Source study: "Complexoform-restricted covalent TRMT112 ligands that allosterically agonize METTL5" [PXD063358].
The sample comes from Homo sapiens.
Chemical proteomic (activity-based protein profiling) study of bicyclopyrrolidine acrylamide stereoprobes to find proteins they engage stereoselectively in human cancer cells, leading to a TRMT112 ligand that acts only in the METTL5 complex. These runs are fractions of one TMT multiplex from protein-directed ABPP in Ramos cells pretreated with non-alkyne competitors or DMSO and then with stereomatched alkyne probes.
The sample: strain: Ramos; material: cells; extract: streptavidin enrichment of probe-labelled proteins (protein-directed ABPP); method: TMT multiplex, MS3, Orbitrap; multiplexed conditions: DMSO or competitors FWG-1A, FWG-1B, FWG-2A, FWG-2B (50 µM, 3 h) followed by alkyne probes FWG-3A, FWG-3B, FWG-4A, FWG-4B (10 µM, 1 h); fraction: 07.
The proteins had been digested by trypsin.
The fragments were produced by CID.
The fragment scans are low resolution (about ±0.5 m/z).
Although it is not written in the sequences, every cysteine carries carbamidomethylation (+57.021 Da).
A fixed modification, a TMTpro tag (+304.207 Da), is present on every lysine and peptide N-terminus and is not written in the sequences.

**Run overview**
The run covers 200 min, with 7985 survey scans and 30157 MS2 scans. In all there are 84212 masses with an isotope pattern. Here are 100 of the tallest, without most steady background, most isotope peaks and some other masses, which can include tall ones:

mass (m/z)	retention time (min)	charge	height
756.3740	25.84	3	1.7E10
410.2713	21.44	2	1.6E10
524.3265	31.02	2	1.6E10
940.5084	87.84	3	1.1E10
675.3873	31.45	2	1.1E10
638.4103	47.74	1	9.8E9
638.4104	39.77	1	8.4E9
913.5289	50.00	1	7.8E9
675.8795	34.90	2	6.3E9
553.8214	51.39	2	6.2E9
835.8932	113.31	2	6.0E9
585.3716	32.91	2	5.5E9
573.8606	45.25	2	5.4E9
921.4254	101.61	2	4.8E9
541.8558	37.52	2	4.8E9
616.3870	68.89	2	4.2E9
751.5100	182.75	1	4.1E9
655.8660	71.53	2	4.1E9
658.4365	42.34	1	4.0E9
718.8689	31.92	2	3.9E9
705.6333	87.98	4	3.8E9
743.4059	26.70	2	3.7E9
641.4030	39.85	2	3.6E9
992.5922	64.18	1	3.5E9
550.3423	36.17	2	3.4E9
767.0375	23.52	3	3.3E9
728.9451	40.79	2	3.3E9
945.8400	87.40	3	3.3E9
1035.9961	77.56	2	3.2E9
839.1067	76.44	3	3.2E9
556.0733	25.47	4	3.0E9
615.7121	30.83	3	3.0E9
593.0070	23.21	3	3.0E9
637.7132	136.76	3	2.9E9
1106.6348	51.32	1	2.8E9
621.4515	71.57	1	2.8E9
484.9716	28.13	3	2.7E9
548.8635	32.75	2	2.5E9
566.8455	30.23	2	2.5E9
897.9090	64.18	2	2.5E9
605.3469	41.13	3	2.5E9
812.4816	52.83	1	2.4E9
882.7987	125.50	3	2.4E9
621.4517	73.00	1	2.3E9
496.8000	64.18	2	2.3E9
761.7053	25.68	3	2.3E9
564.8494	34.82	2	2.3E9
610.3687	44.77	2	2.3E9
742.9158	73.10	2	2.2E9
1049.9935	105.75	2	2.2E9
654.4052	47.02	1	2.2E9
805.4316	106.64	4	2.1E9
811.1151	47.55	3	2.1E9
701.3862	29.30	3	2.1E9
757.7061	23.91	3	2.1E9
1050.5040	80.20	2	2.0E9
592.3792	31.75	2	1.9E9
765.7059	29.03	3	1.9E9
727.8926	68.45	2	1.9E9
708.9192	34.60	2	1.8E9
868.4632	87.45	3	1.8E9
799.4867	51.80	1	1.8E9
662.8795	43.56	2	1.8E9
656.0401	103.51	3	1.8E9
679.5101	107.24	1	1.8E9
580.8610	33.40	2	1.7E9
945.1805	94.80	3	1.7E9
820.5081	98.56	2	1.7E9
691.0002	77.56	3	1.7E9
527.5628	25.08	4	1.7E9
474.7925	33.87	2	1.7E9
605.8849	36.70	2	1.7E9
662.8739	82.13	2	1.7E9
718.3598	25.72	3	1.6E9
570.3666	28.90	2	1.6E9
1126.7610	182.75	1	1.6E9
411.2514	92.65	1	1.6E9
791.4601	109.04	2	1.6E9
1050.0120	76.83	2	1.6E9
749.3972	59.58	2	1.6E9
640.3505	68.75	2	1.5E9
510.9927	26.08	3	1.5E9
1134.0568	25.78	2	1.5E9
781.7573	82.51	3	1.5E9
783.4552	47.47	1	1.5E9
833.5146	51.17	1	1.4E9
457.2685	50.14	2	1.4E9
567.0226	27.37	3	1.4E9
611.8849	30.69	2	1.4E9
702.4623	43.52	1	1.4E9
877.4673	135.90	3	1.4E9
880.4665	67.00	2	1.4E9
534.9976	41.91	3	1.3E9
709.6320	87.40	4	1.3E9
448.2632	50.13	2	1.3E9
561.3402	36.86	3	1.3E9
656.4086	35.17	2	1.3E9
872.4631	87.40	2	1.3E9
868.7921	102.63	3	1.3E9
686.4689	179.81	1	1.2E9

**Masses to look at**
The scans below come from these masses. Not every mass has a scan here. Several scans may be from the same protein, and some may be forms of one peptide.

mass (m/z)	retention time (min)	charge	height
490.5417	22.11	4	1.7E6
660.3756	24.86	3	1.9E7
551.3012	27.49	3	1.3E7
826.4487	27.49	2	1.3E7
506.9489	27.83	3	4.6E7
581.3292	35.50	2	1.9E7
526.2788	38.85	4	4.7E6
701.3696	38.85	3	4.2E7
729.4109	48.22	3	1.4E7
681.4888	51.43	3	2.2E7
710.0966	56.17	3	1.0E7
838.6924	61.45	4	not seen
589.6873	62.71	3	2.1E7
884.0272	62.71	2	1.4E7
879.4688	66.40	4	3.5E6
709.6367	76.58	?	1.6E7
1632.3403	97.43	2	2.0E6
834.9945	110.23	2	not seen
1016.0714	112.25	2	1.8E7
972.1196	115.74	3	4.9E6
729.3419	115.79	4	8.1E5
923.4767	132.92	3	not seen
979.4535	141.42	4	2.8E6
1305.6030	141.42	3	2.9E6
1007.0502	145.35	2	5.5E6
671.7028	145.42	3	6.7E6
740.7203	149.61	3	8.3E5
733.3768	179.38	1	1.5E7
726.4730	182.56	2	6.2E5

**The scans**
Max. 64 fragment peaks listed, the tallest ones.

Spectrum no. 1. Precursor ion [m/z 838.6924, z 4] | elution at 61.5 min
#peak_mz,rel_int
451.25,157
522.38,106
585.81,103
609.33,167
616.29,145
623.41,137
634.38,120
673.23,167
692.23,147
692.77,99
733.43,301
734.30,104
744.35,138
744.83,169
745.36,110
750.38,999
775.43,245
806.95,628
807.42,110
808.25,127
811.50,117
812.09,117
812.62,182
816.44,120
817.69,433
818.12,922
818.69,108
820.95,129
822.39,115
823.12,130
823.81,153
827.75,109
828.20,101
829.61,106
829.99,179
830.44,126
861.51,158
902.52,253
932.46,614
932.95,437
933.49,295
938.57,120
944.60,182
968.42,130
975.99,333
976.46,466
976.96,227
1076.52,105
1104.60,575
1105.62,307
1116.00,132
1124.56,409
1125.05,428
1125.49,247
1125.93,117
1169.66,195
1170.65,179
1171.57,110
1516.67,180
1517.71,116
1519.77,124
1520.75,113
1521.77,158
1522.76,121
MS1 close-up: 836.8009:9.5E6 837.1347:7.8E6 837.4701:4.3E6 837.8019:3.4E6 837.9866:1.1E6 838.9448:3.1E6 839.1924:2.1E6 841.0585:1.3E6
Suggested sequence: ELSVQDQPSLSPTSLQNSSSHTTTAK
Reliability: 0.90
Source protein: CCR4-NOT transcription complex subunit 4 (CNOT4, O95628)
Matched peaks: 451.25 -> y_1 | 522.38 -> y_2 | 616.29 -> b_3-H2O or y_15-H2O^3+ | 623.41 -> y_3 | 634.38 -> b_3 | 733.43 -> b_4 | 734.30 -> b_4 13C | 750.38 -> y_19^3+ | 807.42 -> y_5-H2O | 861.51 -> b_5 | 932.46 -> y_15^2+ | 975.99 -> y_16^2+ | 1076.52 -> y_18^2+ or a_7 | 1104.60 -> b_7 | 1105.62 -> b_7 13C | 1125.05 -> y_19^2+

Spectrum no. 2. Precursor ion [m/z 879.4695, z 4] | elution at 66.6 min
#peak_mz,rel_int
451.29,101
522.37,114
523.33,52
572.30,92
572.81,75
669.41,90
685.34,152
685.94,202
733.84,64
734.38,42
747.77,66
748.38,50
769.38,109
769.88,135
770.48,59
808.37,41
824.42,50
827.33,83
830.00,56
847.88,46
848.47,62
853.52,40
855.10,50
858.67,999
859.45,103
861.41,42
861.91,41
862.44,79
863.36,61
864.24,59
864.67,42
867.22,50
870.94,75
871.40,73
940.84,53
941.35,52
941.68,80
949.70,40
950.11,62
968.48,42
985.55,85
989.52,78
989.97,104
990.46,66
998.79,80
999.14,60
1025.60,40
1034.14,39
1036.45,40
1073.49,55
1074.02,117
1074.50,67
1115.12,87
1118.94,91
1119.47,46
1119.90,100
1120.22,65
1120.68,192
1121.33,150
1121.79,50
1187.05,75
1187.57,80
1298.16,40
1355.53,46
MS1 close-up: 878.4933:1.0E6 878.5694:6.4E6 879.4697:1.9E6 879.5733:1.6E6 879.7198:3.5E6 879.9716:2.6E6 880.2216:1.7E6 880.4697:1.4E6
Suggested sequence: NYKEPEPAPNSVSITGSVDDHFAK
Reliability: 0.99
Source protein: Transcription cofactor vestigial-like protein 4 (VGLL4, Q14135)
Matched peaks: 451.29 -> y_1 | 522.37 -> y_2 | 523.33 -> y_2 13C | 572.30 -> b_4^2+ | 669.41 -> y_3 | 685.34 -> b_6^2+ | 769.88 -> b_8^2+ | 989.97 -> y_16^2+ | 998.79 -> b_22^3+ | 1036.45 -> y_6 | 1074.02 -> y_18^2+ | 1118.94 -> b_15^2+

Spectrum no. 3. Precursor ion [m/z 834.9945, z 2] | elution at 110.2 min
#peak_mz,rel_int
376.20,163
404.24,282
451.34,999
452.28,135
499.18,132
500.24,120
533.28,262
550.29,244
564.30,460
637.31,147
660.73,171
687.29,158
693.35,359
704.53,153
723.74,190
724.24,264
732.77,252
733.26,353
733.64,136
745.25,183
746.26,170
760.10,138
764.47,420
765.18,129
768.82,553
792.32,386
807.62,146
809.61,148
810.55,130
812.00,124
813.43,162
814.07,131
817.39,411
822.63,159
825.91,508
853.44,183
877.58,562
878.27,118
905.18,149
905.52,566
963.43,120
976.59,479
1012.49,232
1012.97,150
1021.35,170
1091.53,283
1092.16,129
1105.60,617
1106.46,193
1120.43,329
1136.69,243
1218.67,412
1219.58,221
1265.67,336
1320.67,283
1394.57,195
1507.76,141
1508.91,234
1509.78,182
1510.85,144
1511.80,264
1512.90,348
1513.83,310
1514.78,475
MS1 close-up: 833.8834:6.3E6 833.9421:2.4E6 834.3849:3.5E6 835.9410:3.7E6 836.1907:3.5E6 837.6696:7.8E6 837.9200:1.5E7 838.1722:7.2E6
Suggested sequence: VECVLAELK
Reliability: 0.99
Source protein: Ribosomal biogenesis protein LAS1L (LAS1L, Q9Y4W2)
Matched peaks: 376.20 -> a_1 | 404.24 -> b_1 | 451.34 -> y_1 | 452.28 -> y_1 13C | 533.28 -> b_2 | 564.30 -> y_2 | 693.35 -> b_3 or y_3 | 764.47 -> y_4 | 792.32 -> b_4 | 825.91 -> precursor-H2O^2+ | 877.58 -> y_5 | 905.52 -> b_5 | 976.59 -> y_6 | 1105.60 -> b_7 | 1106.46 -> b_7 13C | 1136.69 -> y_7 | 1218.67 -> b_8 | 1219.58 -> b_8 13C | 1265.67 -> y_8

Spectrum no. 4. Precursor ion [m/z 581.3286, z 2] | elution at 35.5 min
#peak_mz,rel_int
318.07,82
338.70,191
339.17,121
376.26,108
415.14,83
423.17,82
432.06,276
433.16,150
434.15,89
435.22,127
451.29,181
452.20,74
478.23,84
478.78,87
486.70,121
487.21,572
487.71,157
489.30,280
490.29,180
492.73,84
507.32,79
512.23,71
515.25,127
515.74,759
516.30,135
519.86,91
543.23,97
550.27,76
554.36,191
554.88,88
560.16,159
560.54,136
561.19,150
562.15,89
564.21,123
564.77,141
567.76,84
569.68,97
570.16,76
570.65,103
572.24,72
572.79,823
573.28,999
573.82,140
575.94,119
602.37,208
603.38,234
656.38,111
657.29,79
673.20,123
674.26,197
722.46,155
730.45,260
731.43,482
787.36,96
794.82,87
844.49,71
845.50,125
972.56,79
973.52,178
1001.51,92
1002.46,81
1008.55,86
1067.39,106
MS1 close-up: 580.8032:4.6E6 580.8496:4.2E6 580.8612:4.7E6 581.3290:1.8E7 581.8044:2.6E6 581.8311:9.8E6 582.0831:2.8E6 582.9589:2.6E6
Suggested sequence: AILQNQGN
Reliability: 0.99
Source protein: DNA dC->dU-editing enzyme APOBEC-3B (APOBEC3B, Q9UH17) (or a close relative)
Matched peaks: 318.07 -> y_3 | 376.26 -> b_1 | 415.14 -> y_4-NH3 | 432.06 -> y_4 | 489.30 -> b_2 | 560.16 -> y_5 | 572.24 -> precursor-H2O^2+ | 573.28 -> precursor-NH3^2+ | 602.37 -> b_3 | 673.20 -> y_6 | 730.45 -> b_4 | 844.49 -> b_5 | 972.56 -> b_6

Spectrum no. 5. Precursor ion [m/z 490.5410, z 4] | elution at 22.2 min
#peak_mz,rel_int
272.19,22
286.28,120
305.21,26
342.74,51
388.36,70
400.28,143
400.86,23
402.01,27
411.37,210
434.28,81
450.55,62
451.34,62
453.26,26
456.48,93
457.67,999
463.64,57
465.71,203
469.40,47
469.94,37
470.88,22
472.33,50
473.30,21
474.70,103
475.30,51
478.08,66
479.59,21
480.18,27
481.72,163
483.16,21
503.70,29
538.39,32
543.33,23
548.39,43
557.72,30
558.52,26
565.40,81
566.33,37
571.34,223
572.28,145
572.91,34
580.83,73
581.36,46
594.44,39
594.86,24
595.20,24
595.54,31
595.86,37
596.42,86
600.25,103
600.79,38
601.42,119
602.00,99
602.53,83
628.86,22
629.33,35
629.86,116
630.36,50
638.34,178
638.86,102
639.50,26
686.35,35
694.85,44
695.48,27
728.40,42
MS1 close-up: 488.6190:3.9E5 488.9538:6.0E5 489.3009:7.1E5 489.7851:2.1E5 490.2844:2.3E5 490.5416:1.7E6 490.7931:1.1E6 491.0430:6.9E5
Suggested sequence: EHIDKYKN
Reliability: 0.98
Source protein: Medium-chain specific acyl-CoA dehydrogenase, mitochondrial (ACADM, P11310)
Matched peaks: 286.28 -> b_2^2+ | 400.28 -> b_4^2+ | 411.37 -> b_5^3+ | 434.28 -> b_1 | 457.67 -> y_6-H2O^3+ | 565.40 -> y_2 | 566.33 -> y_2 13C | 571.34 -> b_2 | 638.34 -> y_5^2+ | 728.40 -> y_3

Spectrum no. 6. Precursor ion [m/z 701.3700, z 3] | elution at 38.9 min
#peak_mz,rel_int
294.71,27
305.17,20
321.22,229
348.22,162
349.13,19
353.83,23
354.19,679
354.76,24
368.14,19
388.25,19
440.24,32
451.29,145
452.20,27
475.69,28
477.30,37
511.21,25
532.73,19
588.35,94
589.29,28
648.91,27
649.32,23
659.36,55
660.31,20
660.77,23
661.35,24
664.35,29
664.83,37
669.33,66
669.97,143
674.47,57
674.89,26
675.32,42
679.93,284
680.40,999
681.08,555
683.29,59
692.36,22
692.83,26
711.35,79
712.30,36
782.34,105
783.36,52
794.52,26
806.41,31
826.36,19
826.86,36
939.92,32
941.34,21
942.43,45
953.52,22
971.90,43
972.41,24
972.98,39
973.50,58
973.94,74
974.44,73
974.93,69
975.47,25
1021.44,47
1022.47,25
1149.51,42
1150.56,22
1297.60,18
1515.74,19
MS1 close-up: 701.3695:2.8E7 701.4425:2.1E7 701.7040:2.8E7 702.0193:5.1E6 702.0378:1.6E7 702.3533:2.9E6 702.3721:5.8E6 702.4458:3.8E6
Suggested sequence: YQDAPAAQFM(+15.99)AHK
Reliability: 0.99
Source protein: Kelch-like ECH-associated protein 1 (KEAP1, Q14145)
Matched peaks: 294.71 -> y_2^2+ | 321.22 -> y_3-H2O^2+ | 440.24 -> a_1 | 451.29 -> y_1 | 452.20 -> y_1 13C | 475.69 -> b_6^2+ | 477.30 -> y_5^2+ | 511.21 -> b_7^2+ | 588.35 -> y_2 | 589.29 -> y_2 13C | 648.91 -> b_9^2+ | 659.36 -> y_3 | 660.31 -> y_3 13C | 660.77 -> y_9^2+ | 683.29 -> a_3 | 711.35 -> b_3 | 712.30 -> b_3 13C | 782.34 -> b_4 | 783.36 -> b_4 13C | 806.41 -> y_4 | 953.52 -> y_5 | 1021.44 -> b_7 | 1022.47 -> b_7 13C | 1149.51 -> b_8 | 1150.56 -> b_8 13C

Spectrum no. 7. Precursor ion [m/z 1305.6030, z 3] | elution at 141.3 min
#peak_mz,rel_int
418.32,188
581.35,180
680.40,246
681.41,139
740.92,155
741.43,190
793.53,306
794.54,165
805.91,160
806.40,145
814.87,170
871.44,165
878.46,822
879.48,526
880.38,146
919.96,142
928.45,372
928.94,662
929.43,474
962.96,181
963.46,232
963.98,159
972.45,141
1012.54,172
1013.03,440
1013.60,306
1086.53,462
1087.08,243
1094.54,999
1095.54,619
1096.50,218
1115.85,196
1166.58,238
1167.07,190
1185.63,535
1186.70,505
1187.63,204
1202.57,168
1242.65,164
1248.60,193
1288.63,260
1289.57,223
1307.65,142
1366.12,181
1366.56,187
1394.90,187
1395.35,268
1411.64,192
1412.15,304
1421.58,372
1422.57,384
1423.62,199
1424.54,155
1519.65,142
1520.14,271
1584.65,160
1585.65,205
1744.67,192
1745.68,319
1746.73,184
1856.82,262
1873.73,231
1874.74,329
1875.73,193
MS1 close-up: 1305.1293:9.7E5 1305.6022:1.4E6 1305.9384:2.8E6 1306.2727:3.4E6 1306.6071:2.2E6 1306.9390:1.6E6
Suggested sequence: IYVLGGYDGHTFLDSVECYDPDTDTWSEVTR
Reliability: 0.99
Source protein: Kelch-like ECH-associated protein 1 (KEAP1, Q14145)
Matched peaks: 418.32 -> b_1 | 581.35 -> b_2 | 680.40 -> b_3 | 681.41 -> b_3 13C | 740.92 -> b_11^2+ | 793.53 -> b_4 | 794.54 -> b_4 13C | 871.44 -> b_13^2+ | 878.46 -> y_7 | 879.48 -> y_7 13C | 928.45 -> b_14^2+ | 962.96 -> b_15-H2O^2+ | 972.45 -> b_15^2+ | 1012.54 -> b_16-H2O^2+ | 1086.53 -> b_17^2+ | 1094.54 -> y_9 | 1095.54 -> y_9 13C | 1185.63 -> b_8 | 1186.70 -> b_8 13C | 1242.65 -> b_9 | 1288.63 -> y_11-H2O | 1411.64 -> b_22^2+ | 1421.58 -> y_12 | 1519.65 -> b_24^2+ | 1584.65 -> y_13 | 1744.67 -> y_14 | 1873.73 -> y_15 | 1874.74 -> y_15 13C

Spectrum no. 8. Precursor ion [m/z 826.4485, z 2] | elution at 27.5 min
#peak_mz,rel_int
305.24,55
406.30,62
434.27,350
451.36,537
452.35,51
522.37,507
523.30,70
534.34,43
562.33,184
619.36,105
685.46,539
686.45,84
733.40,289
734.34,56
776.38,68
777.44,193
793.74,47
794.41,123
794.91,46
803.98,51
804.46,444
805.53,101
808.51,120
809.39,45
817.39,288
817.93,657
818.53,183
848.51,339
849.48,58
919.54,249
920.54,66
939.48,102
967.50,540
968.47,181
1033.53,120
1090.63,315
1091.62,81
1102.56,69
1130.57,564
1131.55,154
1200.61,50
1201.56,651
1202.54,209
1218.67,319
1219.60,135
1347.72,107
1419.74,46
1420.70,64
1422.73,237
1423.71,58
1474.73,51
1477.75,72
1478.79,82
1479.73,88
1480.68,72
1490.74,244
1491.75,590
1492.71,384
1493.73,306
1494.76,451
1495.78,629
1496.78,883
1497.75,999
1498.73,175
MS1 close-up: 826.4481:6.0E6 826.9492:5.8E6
Suggested sequence: EQGNAYYAK
Reliability: 0.99
Source protein: DnaJ homolog subfamily C member 7 (DNAJC7, Q99615)
Matched peaks: 406.30 -> a_1 | 434.27 -> b_1 | 451.36 -> y_1 | 452.35 -> y_1 13C | 522.37 -> y_2 | 523.30 -> y_2 13C | 534.34 -> a_2 | 562.33 -> b_2 | 619.36 -> b_3 | 685.46 -> y_3 | 686.45 -> y_3 13C | 733.40 -> b_4 | 734.34 -> b_4 13C | 776.38 -> a_5 | 804.46 -> b_5 | 805.53 -> b_5 13C | 817.93 -> precursor-H2O^2+ | 848.51 -> y_4 | 849.48 -> y_4 13C | 919.54 -> y_5 | 920.54 -> y_5 13C | 939.48 -> a_6 | 967.50 -> b_6 | 968.47 -> b_6 13C | 1033.53 -> y_6 | 1090.63 -> y_7 | 1091.62 -> y_7 13C | 1102.56 -> a_7 | 1130.57 -> b_7 | 1131.55 -> b_7 13C | 1200.61 -> y_8-H2O | 1201.56 -> b_8 | 1202.54 -> b_8 13C | 1218.67 -> y_8 | 1219.60 -> y_8 13C

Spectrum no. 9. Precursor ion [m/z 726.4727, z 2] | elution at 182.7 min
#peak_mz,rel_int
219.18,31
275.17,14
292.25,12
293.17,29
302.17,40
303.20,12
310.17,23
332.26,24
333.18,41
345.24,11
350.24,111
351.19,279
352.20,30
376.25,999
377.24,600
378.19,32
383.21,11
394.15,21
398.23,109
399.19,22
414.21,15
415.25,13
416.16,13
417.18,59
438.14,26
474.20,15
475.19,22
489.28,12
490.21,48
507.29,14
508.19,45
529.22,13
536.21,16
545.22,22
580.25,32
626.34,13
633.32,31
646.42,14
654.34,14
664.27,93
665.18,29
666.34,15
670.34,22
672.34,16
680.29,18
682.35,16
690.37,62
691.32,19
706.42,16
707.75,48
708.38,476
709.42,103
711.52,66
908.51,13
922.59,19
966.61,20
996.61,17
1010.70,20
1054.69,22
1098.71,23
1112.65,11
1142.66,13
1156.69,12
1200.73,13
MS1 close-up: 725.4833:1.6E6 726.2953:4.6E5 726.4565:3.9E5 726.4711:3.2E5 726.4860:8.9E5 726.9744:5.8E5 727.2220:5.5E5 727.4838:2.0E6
Suggested sequence: no peptide assigned

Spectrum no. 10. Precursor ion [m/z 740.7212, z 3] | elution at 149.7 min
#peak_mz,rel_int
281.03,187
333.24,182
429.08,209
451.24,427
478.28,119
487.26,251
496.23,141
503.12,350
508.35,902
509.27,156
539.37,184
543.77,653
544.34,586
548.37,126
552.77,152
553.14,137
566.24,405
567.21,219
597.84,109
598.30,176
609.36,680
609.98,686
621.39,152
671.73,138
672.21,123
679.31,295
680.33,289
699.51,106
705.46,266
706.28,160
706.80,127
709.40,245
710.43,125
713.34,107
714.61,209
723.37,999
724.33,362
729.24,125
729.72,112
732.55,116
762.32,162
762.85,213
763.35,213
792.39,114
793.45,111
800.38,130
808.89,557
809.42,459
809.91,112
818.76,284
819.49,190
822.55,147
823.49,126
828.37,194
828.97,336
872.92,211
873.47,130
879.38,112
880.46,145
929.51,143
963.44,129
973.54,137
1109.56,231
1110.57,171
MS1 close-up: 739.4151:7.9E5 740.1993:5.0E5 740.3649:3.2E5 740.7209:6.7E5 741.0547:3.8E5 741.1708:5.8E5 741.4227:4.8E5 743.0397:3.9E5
Suggested sequence: YQIINEEFSLLDFER
Reliability: 0.90
Source protein: BLOC-2 complex member HPS3 (HPS3, Q969F9)
Matched peaks: 451.24 -> y_3 | 566.24 -> y_4 | 597.84 -> b_7^2+ | 679.31 -> y_5 | 709.40 -> b_3 | 710.43 -> b_3 13C | 792.39 -> y_6 | 822.55 -> b_4 | 879.38 -> y_7

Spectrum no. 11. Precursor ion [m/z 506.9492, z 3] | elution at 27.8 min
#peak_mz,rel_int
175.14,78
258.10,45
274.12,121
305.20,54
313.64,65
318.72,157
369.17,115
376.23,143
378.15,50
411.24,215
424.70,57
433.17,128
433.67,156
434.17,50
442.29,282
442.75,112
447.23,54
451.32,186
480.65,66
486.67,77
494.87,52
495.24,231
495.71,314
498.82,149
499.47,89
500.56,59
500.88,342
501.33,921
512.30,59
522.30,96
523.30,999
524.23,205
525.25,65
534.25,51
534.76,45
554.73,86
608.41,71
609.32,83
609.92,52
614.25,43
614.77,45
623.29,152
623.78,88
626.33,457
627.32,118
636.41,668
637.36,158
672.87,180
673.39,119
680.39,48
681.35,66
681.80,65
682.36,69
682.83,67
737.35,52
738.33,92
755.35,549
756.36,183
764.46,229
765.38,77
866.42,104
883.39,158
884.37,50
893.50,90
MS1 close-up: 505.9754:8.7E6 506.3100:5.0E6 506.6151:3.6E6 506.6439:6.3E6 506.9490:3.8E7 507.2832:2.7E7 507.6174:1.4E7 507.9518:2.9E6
Suggested sequence: AFLQENTHVR
Reliability: 0.99
Source protein: DNA dC->dU-editing enzyme APOBEC-3B (APOBEC3B, Q9UH17) (or a close relative)
Matched peaks: 175.14 -> y_1 | 274.12 -> y_2 | 313.64 -> y_5^2+ | 369.17 -> y_6-H2O^2+ | 376.23 -> b_1 | 378.15 -> y_6^2+ | 411.24 -> y_3 | 433.17 -> y_7-H2O^2+ | 442.29 -> y_7^2+ | 447.23 -> b_5^2+ | 498.82 -> y_8^2+ | 500.88 -> precursor-H2O^3+ | 512.30 -> y_4 | 523.30 -> b_2 | 524.23 -> b_2 13C | 554.73 -> b_7^2+ | 608.41 -> a_3 | 609.32 -> y_5-NH3 | 623.29 -> b_8^2+ | 626.33 -> y_5 | 627.32 -> y_5 13C | 636.41 -> b_3 | 637.36 -> b_3 13C | 672.87 -> b_9^2+ | 737.35 -> y_6-H2O | 738.33 -> y_6-NH3 | 755.35 -> y_6 | 756.36 -> y_6 13C | 764.46 -> b_4 | 765.38 -> b_4 13C | 866.42 -> y_7-NH3 | 883.39 -> y_7 | 884.37 -> y_7 13C | 893.50 -> b_5

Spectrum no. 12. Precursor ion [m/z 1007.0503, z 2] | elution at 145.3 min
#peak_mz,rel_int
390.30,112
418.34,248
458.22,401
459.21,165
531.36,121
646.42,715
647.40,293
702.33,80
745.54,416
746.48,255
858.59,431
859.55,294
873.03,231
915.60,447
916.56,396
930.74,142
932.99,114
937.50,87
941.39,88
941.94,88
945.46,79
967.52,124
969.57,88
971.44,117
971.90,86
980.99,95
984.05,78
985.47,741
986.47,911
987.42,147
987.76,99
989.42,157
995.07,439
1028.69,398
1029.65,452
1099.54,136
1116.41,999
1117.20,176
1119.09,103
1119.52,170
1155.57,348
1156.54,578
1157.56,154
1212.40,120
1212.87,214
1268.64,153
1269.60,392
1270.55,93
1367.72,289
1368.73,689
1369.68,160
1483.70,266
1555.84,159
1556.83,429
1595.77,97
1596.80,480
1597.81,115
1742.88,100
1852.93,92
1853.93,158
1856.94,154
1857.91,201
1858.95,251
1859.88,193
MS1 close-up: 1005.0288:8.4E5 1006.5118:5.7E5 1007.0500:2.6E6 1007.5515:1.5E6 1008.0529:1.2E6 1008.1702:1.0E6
Suggested sequence: ILDVIGLPGEEDWPR
Reliability: 0.99
Source protein: Cyclin-dependent kinase 6 (CDK6, Q00534)
Matched peaks: 390.30 -> a_1 | 418.34 -> b_1 | 458.22 -> y_3 | 459.21 -> y_3 13C | 531.36 -> b_2 | 646.42 -> b_3 | 647.40 -> b_3 13C | 702.33 -> y_5 | 745.54 -> b_4 | 746.48 -> b_4 13C | 858.59 -> b_5 | 859.55 -> b_5 13C | 915.60 -> b_6 | 967.52 -> y_8-H2O | 985.47 -> y_8 | 1028.69 -> b_7 | 1155.57 -> y_10 | 1268.64 -> y_11 | 1367.72 -> y_12 | 1555.84 -> b_12 | 1595.77 -> y_14

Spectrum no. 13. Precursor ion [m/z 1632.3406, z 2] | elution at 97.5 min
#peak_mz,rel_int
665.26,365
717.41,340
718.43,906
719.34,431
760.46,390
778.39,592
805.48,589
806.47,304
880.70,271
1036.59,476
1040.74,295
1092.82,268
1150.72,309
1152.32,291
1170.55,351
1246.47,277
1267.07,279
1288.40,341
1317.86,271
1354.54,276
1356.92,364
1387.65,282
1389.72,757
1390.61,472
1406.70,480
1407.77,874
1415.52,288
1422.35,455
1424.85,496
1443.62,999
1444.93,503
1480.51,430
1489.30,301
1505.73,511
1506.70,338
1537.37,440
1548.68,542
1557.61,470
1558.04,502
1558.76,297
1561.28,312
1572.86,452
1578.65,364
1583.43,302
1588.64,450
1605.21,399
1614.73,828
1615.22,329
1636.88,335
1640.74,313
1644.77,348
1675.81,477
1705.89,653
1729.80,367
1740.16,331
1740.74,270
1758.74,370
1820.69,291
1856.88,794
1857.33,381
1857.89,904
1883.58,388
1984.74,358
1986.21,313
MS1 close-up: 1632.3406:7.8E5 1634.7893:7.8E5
Suggested sequence: ICSIYTQSGENSLVQEGSEASPIGK selected as M+1
Reliability: 0.90
Could also be: ICSIYTQSGEN(+0.98)SLVQEGSEASPIGK [0.05]
Source protein: Ribosomal biogenesis protein LAS1L (LAS1L, Q9Y4W2)
Matched peaks for the first candidate: 665.26 -> b_3 | 718.43 -> y_4 | 719.34 -> y_4 13C | 778.39 -> b_4 | 805.48 -> y_5 | 806.47 -> y_5 13C | 1170.55 -> b_7 | 1406.70 -> y_11 | 1415.52 -> a_10 | 1443.62 -> b_10 | 1505.73 -> y_12 | 1506.70 -> y_12 13C | 1557.61 -> b_11 | 1644.77 -> b_12 | 1705.89 -> y_14 | 1740.74 -> b_13-NH3 | 1856.88 -> b_14

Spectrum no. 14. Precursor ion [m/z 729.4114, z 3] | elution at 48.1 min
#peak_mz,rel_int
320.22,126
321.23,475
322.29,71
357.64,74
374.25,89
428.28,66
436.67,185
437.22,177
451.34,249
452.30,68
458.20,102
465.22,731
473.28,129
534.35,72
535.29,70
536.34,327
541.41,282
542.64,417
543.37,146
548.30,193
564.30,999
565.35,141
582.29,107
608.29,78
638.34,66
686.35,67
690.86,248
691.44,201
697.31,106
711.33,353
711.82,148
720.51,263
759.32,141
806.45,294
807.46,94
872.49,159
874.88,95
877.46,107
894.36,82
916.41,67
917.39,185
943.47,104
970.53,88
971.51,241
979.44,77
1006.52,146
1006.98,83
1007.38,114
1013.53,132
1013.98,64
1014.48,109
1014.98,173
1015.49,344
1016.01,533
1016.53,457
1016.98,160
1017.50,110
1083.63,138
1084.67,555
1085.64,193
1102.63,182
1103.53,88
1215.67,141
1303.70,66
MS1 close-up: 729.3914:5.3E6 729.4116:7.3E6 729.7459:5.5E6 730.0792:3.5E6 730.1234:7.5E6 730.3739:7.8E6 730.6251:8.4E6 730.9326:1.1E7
Suggested sequence: ENPNLVMPPKPADR
Reliability: 0.99
Source protein: Protein flightless-1 homolog (FLII, Q13045)
Matched peaks: 458.20 -> y_4 | 542.64 -> y_7^2+ | 548.30 -> b_2 | 608.29 -> y_8^2+ | 759.32 -> b_4 | 872.49 -> b_5 | 877.46 -> y_13^2+ | 970.53 -> y_6-NH3 | 971.51 -> b_6 | 1006.52 -> b_13^2+ | 1084.67 -> y_7 | 1085.64 -> y_7 13C | 1102.63 -> b_7 | 1103.53 -> b_7 13C | 1215.67 -> y_8

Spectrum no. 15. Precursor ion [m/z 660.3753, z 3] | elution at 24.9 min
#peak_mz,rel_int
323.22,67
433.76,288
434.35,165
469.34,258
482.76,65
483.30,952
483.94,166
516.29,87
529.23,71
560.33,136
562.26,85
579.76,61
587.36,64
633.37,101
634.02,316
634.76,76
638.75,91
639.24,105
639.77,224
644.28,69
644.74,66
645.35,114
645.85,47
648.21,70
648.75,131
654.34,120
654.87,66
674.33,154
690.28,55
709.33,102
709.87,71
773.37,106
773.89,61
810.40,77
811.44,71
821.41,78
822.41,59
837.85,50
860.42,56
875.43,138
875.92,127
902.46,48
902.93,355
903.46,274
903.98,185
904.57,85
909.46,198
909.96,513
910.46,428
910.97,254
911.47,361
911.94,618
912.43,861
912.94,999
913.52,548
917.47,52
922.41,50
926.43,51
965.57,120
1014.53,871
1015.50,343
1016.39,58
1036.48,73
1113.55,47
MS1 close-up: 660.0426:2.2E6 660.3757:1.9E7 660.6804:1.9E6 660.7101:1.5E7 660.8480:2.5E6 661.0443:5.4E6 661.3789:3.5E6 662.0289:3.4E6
Suggested sequence: EKVPGGLQGSQDR
Reliability: 0.90
Source protein: YLP motif-containing protein 1 (YLPM1, P49750)
Matched peaks: 433.76 -> b_2^2+ | 434.35 -> b_1 | 483.30 -> b_3^2+ | 516.29 -> y_12^3+ | 560.33 -> b_5^2+ | 562.26 -> y_5 | 645.35 -> b_7^2+ | 690.28 -> y_6 | 709.33 -> b_8^2+ | 773.37 -> y_12^2+ | 860.42 -> y_8 | 902.93 -> b_12^2+ | 917.47 -> y_9 | 965.57 -> b_3 | 1014.53 -> y_10 | 1015.50 -> y_10 13C | 1113.55 -> y_11

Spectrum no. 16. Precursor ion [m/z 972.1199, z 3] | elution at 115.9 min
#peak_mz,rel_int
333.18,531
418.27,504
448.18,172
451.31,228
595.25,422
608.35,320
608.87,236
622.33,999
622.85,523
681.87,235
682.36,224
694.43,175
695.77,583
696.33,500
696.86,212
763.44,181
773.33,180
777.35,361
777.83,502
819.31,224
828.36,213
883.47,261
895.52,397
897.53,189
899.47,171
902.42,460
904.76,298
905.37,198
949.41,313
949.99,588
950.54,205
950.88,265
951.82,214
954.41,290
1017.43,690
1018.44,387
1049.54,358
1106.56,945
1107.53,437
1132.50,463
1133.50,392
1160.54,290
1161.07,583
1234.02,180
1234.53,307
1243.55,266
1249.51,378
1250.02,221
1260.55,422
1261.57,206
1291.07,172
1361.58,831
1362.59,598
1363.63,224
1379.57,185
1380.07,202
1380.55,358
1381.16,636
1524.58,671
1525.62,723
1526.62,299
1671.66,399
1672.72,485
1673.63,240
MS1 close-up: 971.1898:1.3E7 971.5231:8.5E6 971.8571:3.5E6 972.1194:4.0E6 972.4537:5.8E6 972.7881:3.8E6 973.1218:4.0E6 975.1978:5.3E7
Suggested sequence: LPEEEFGHFYTQDCYVFLCR
Reliability: 0.99
Source protein: Protein flightless-1 homolog (FLII, Q13045)
Matched peaks: 418.27 -> b_1 | 448.18 -> y_3 | 595.25 -> y_4 | 622.33 -> b_8^2+ | 694.43 -> y_5 | 695.77 -> b_9^2+ | 773.33 -> b_4 | 777.83 -> b_10^2+ | 828.36 -> b_11^2+ | 902.42 -> b_5 | 904.76 -> y_13^2+ | 949.41 -> b_13^2+ | 1017.43 -> y_7 | 1018.44 -> y_7 13C | 1049.54 -> b_6 | 1106.56 -> b_7 | 1107.53 -> b_7 13C | 1132.50 -> y_8 | 1133.50 -> y_8 13C | 1160.54 -> b_16^2+ | 1234.53 -> b_17^2+ | 1243.55 -> b_8 | 1249.51 -> y_19^2+ | 1260.55 -> y_9 | 1261.57 -> y_9 13C | 1291.07 -> b_18^2+ | 1361.58 -> y_10 | 1362.59 -> y_10 13C | 1524.58 -> y_11 | 1525.62 -> y_11 13C | 1671.66 -> y_12 | 1672.72 -> y_12 13C

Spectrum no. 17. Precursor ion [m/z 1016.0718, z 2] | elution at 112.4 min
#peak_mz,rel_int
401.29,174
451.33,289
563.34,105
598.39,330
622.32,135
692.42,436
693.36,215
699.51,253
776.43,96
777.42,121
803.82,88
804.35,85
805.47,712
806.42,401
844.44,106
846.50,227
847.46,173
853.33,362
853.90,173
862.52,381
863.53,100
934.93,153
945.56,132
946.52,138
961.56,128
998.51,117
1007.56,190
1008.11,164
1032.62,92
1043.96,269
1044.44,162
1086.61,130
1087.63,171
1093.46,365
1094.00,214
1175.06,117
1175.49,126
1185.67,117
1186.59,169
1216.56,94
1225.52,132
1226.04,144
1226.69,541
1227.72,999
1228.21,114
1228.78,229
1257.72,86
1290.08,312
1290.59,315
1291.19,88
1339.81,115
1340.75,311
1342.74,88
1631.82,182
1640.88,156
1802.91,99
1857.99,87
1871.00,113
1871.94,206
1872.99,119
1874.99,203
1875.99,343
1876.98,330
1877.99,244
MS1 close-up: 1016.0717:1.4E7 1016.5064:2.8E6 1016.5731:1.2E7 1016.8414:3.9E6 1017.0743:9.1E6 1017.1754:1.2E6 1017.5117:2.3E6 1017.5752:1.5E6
Suggested sequence: SGNELPLAVASTADLIR
Reliability: 0.90
Source protein: Ribosomal biogenesis protein LAS1L (LAS1L, Q9Y4W2)
Matched peaks: 401.29 -> y_3 | 563.34 -> b_3 | 692.42 -> b_4 | 693.36 -> b_4 13C | 777.42 -> a_5 | 805.47 -> b_5 | 806.42 -> b_5 13C | 846.50 -> y_8 | 945.56 -> y_9 | 998.51 -> b_7-NH3 or y_10-H2O | 1086.61 -> b_8 | 1185.67 -> b_9 | 1226.69 -> y_12 | 1339.81 -> y_13

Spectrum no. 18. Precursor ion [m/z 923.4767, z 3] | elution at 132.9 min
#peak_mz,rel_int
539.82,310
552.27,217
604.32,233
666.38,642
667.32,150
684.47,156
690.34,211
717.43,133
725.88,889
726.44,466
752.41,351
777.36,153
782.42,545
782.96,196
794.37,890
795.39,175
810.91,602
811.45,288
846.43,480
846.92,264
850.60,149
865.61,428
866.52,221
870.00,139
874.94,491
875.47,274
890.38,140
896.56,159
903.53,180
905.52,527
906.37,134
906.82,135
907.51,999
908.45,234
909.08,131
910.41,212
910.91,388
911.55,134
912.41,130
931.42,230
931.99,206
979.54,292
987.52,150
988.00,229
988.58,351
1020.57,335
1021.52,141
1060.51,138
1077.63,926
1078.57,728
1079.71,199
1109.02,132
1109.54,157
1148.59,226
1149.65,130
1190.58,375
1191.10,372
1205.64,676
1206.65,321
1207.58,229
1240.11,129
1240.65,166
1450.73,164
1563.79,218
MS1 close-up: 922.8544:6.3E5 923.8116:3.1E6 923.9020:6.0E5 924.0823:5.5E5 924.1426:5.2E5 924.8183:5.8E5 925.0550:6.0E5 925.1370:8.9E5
Suggested sequence: SCTVLNVEGDALGAGLLQNYVDR
Reliability: 0.99
Source protein: Neutral amino acid transporter B(0) (SLC1A5, Q15758)
Matched peaks: 552.27 -> y_4 or b_2 | 666.38 -> y_5 | 667.32 -> y_5 13C | 725.88 -> b_11^2+ | 752.41 -> b_4 | 777.36 -> y_6-NH3 | 782.42 -> b_12^2+ | 794.37 -> y_6 | 795.39 -> y_6 13C | 810.91 -> b_13^2+ | 846.92 -> b_14^2+ | 865.61 -> b_5 | 866.52 -> b_5 13C | 874.94 -> b_15^2+ | 907.51 -> y_7 | 908.45 -> y_7 13C | 931.42 -> b_16^2+ | 979.54 -> b_6 | 988.00 -> b_17^2+ | 1020.57 -> y_8 | 1021.52 -> y_8 13C | 1060.51 -> b_7-H2O or y_9-NH3 | 1077.63 -> y_9 | 1109.02 -> y_21^2+ or b_19^2+ | 1148.59 -> y_10 | 1149.65 -> y_10 13C | 1190.58 -> b_20^2+ | 1205.64 -> y_11 | 1206.65 -> y_11 13C | 1240.11 -> b_21^2+ | 1450.73 -> b_11 | 1563.79 -> b_12

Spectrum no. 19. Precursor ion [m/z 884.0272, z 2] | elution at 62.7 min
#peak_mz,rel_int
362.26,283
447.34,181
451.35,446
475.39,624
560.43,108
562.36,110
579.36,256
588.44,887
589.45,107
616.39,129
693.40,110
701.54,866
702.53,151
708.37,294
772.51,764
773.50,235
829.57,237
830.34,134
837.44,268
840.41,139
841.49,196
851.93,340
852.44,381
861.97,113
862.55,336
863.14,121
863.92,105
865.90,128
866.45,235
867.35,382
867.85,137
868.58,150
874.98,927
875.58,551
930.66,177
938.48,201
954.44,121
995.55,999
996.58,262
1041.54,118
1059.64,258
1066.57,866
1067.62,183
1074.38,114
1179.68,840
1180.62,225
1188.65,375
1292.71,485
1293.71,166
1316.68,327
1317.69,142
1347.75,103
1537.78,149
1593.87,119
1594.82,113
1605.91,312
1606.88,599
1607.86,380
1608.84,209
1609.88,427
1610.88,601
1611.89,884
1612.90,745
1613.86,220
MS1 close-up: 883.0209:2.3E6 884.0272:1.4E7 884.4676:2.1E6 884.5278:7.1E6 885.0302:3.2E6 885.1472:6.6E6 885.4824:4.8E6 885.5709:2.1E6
Suggested sequence: GIILAGTEEQK
Reliability: 0.99
Source protein: Complex I assembly factor ACAD9, mitochondrial (ACAD9, Q9H845)
Matched peaks: 362.26 -> b_1 | 447.34 -> a_2 | 451.35 -> y_1 | 475.39 -> b_2 | 560.43 -> a_3 | 562.36 -> y_2-NH3 | 579.36 -> y_2 | 588.44 -> b_3 | 589.45 -> b_3 13C | 701.54 -> b_4 | 702.53 -> b_4 13C | 708.37 -> y_3 | 772.51 -> b_5 | 773.50 -> b_5 13C | 829.57 -> b_6 | 837.44 -> y_4 | 874.98 -> precursor-H2O^2+ | 930.66 -> b_7 | 938.48 -> y_5 | 995.55 -> y_6 | 996.58 -> y_6 13C | 1041.54 -> b_8-H2O | 1059.64 -> b_8 | 1066.57 -> y_7 | 1067.62 -> y_7 13C | 1179.68 -> y_8 | 1180.62 -> y_8 13C | 1188.65 -> b_9 | 1292.71 -> y_9 | 1293.71 -> y_9 13C | 1316.68 -> b_10 | 1317.69 -> b_10 13C

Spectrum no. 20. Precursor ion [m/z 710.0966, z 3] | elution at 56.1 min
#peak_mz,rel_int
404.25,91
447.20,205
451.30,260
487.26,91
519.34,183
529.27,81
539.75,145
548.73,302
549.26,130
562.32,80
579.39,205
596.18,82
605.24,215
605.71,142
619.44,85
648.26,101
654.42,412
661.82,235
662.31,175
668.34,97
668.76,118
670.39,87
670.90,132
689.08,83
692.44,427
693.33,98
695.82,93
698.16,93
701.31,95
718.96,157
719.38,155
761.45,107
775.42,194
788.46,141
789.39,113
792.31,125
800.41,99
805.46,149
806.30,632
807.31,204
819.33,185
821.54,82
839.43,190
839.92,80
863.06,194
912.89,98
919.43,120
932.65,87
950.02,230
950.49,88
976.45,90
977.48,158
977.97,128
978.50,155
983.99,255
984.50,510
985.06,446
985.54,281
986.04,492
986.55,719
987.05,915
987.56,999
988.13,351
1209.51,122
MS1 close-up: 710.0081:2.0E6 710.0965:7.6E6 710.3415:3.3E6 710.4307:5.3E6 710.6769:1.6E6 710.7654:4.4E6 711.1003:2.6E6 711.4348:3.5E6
Suggested sequence: VDELNKEIQK
Reliability: 0.99
Source protein: Formin-binding protein 1 (FNBP1, Q96RU3)
Matched peaks: 404.25 -> b_1 | 451.30 -> y_1 | 519.34 -> b_2 | 562.32 -> y_2-NH3 | 579.39 -> y_2 | 648.26 -> b_3 | 654.42 -> b_6^2+ | 692.44 -> y_3 | 693.33 -> y_3 13C | 718.96 -> b_7^2+ | 761.45 -> b_4 | 775.42 -> b_8^2+ | 805.46 -> y_8^2+ | 821.54 -> y_4 | 839.43 -> b_9^2+ | 863.06 -> y_9^2+

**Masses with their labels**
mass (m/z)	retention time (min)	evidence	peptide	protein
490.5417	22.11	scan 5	EHIDKYKN	ACADM
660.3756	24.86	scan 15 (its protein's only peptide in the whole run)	EKVPGGLQGSQDR	YLPM1 (rests on one peptide)
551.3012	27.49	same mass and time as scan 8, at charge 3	EQGNAYYAK	DNAJC7
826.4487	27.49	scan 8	EQGNAYYAK	DNAJC7
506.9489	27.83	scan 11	AFLQENTHVR	APOBEC3B (or a close relative)
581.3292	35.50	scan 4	AILQNQGN	APOBEC3B (or a close relative)
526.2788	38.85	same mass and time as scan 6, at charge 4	YQDAPAAQFM(+15.99)AHK	KEAP1
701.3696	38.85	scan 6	YQDAPAAQFM(+15.99)AHK	KEAP1
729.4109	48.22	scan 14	ENPNLVMPPKPADR	FLII
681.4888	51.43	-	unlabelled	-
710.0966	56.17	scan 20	VDELNKEIQK	FNBP1
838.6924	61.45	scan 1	ELSVQDQPSLSPTSLQNSSSHTTTAK	CNOT4
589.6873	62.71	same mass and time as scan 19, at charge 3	GIILAGTEEQK	ACAD9
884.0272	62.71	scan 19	GIILAGTEEQK	ACAD9
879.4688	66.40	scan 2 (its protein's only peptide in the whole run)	NYKEPEPAPNSVSITGSVDDHFAK	VGLL4 (rests on one peptide)
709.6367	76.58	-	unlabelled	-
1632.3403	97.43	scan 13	ICSIYTQSGENSLVQEGSEASPIGK selected as M+1	LAS1L
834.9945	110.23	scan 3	VECVLAELK	LAS1L
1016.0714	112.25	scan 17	SGNELPLAVASTADLIR	LAS1L
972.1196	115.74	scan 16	LPEEEFGHFYTQDCYVFLCR	FLII
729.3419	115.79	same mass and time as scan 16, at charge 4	LPEEEFGHFYTQDCYVFLCR	FLII
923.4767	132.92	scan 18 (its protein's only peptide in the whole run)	SCTVLNVEGDALGAGLLQNYVDR	SLC1A5 (rests on one peptide)
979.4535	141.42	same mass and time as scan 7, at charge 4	IYVLGGYDGHTFLDSVECYDPDTDTWSEVTR	KEAP1
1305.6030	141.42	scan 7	IYVLGGYDGHTFLDSVECYDPDTDTWSEVTR	KEAP1
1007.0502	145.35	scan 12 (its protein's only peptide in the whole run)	ILDVIGLPGEEDWPR	CDK6 (rests on one peptide)
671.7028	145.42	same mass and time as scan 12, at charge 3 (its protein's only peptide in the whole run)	ILDVIGLPGEEDWPR	CDK6 (rests on one peptide)
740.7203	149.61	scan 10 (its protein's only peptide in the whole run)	YQIINEEFSLLDFER	HPS3 (rests on one peptide)
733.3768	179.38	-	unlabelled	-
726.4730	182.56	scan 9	unlabelled	-

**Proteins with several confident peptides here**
- Scans 3, 13 and 17: 3 peptides of Ribosomal biogenesis protein LAS1L (LAS1L, Q9Y4W2). These scans cover residues 80-96, 304-312 and 503-527 of its 734 residues.
- Scans 4 and 11: 2 peptides of DNA dC->dU-editing enzyme APOBEC-3B (APOBEC3B, Q9UH17). These scans cover residues 295-304 and 375-382 of its 382 residues. Each could also come from a close relative.
- Scans 6 and 7: 2 peptides of Kelch-like ECH-associated protein 1 (KEAP1, Q14145). These scans cover residues 85-97 and 566-596 of its 624 residues.
- Scans 14 and 16: 2 peptides of Protein flightless-1 homolog (FLII, Q13045). These scans cover residues 372-385 and 920-939 of its 1269 residues.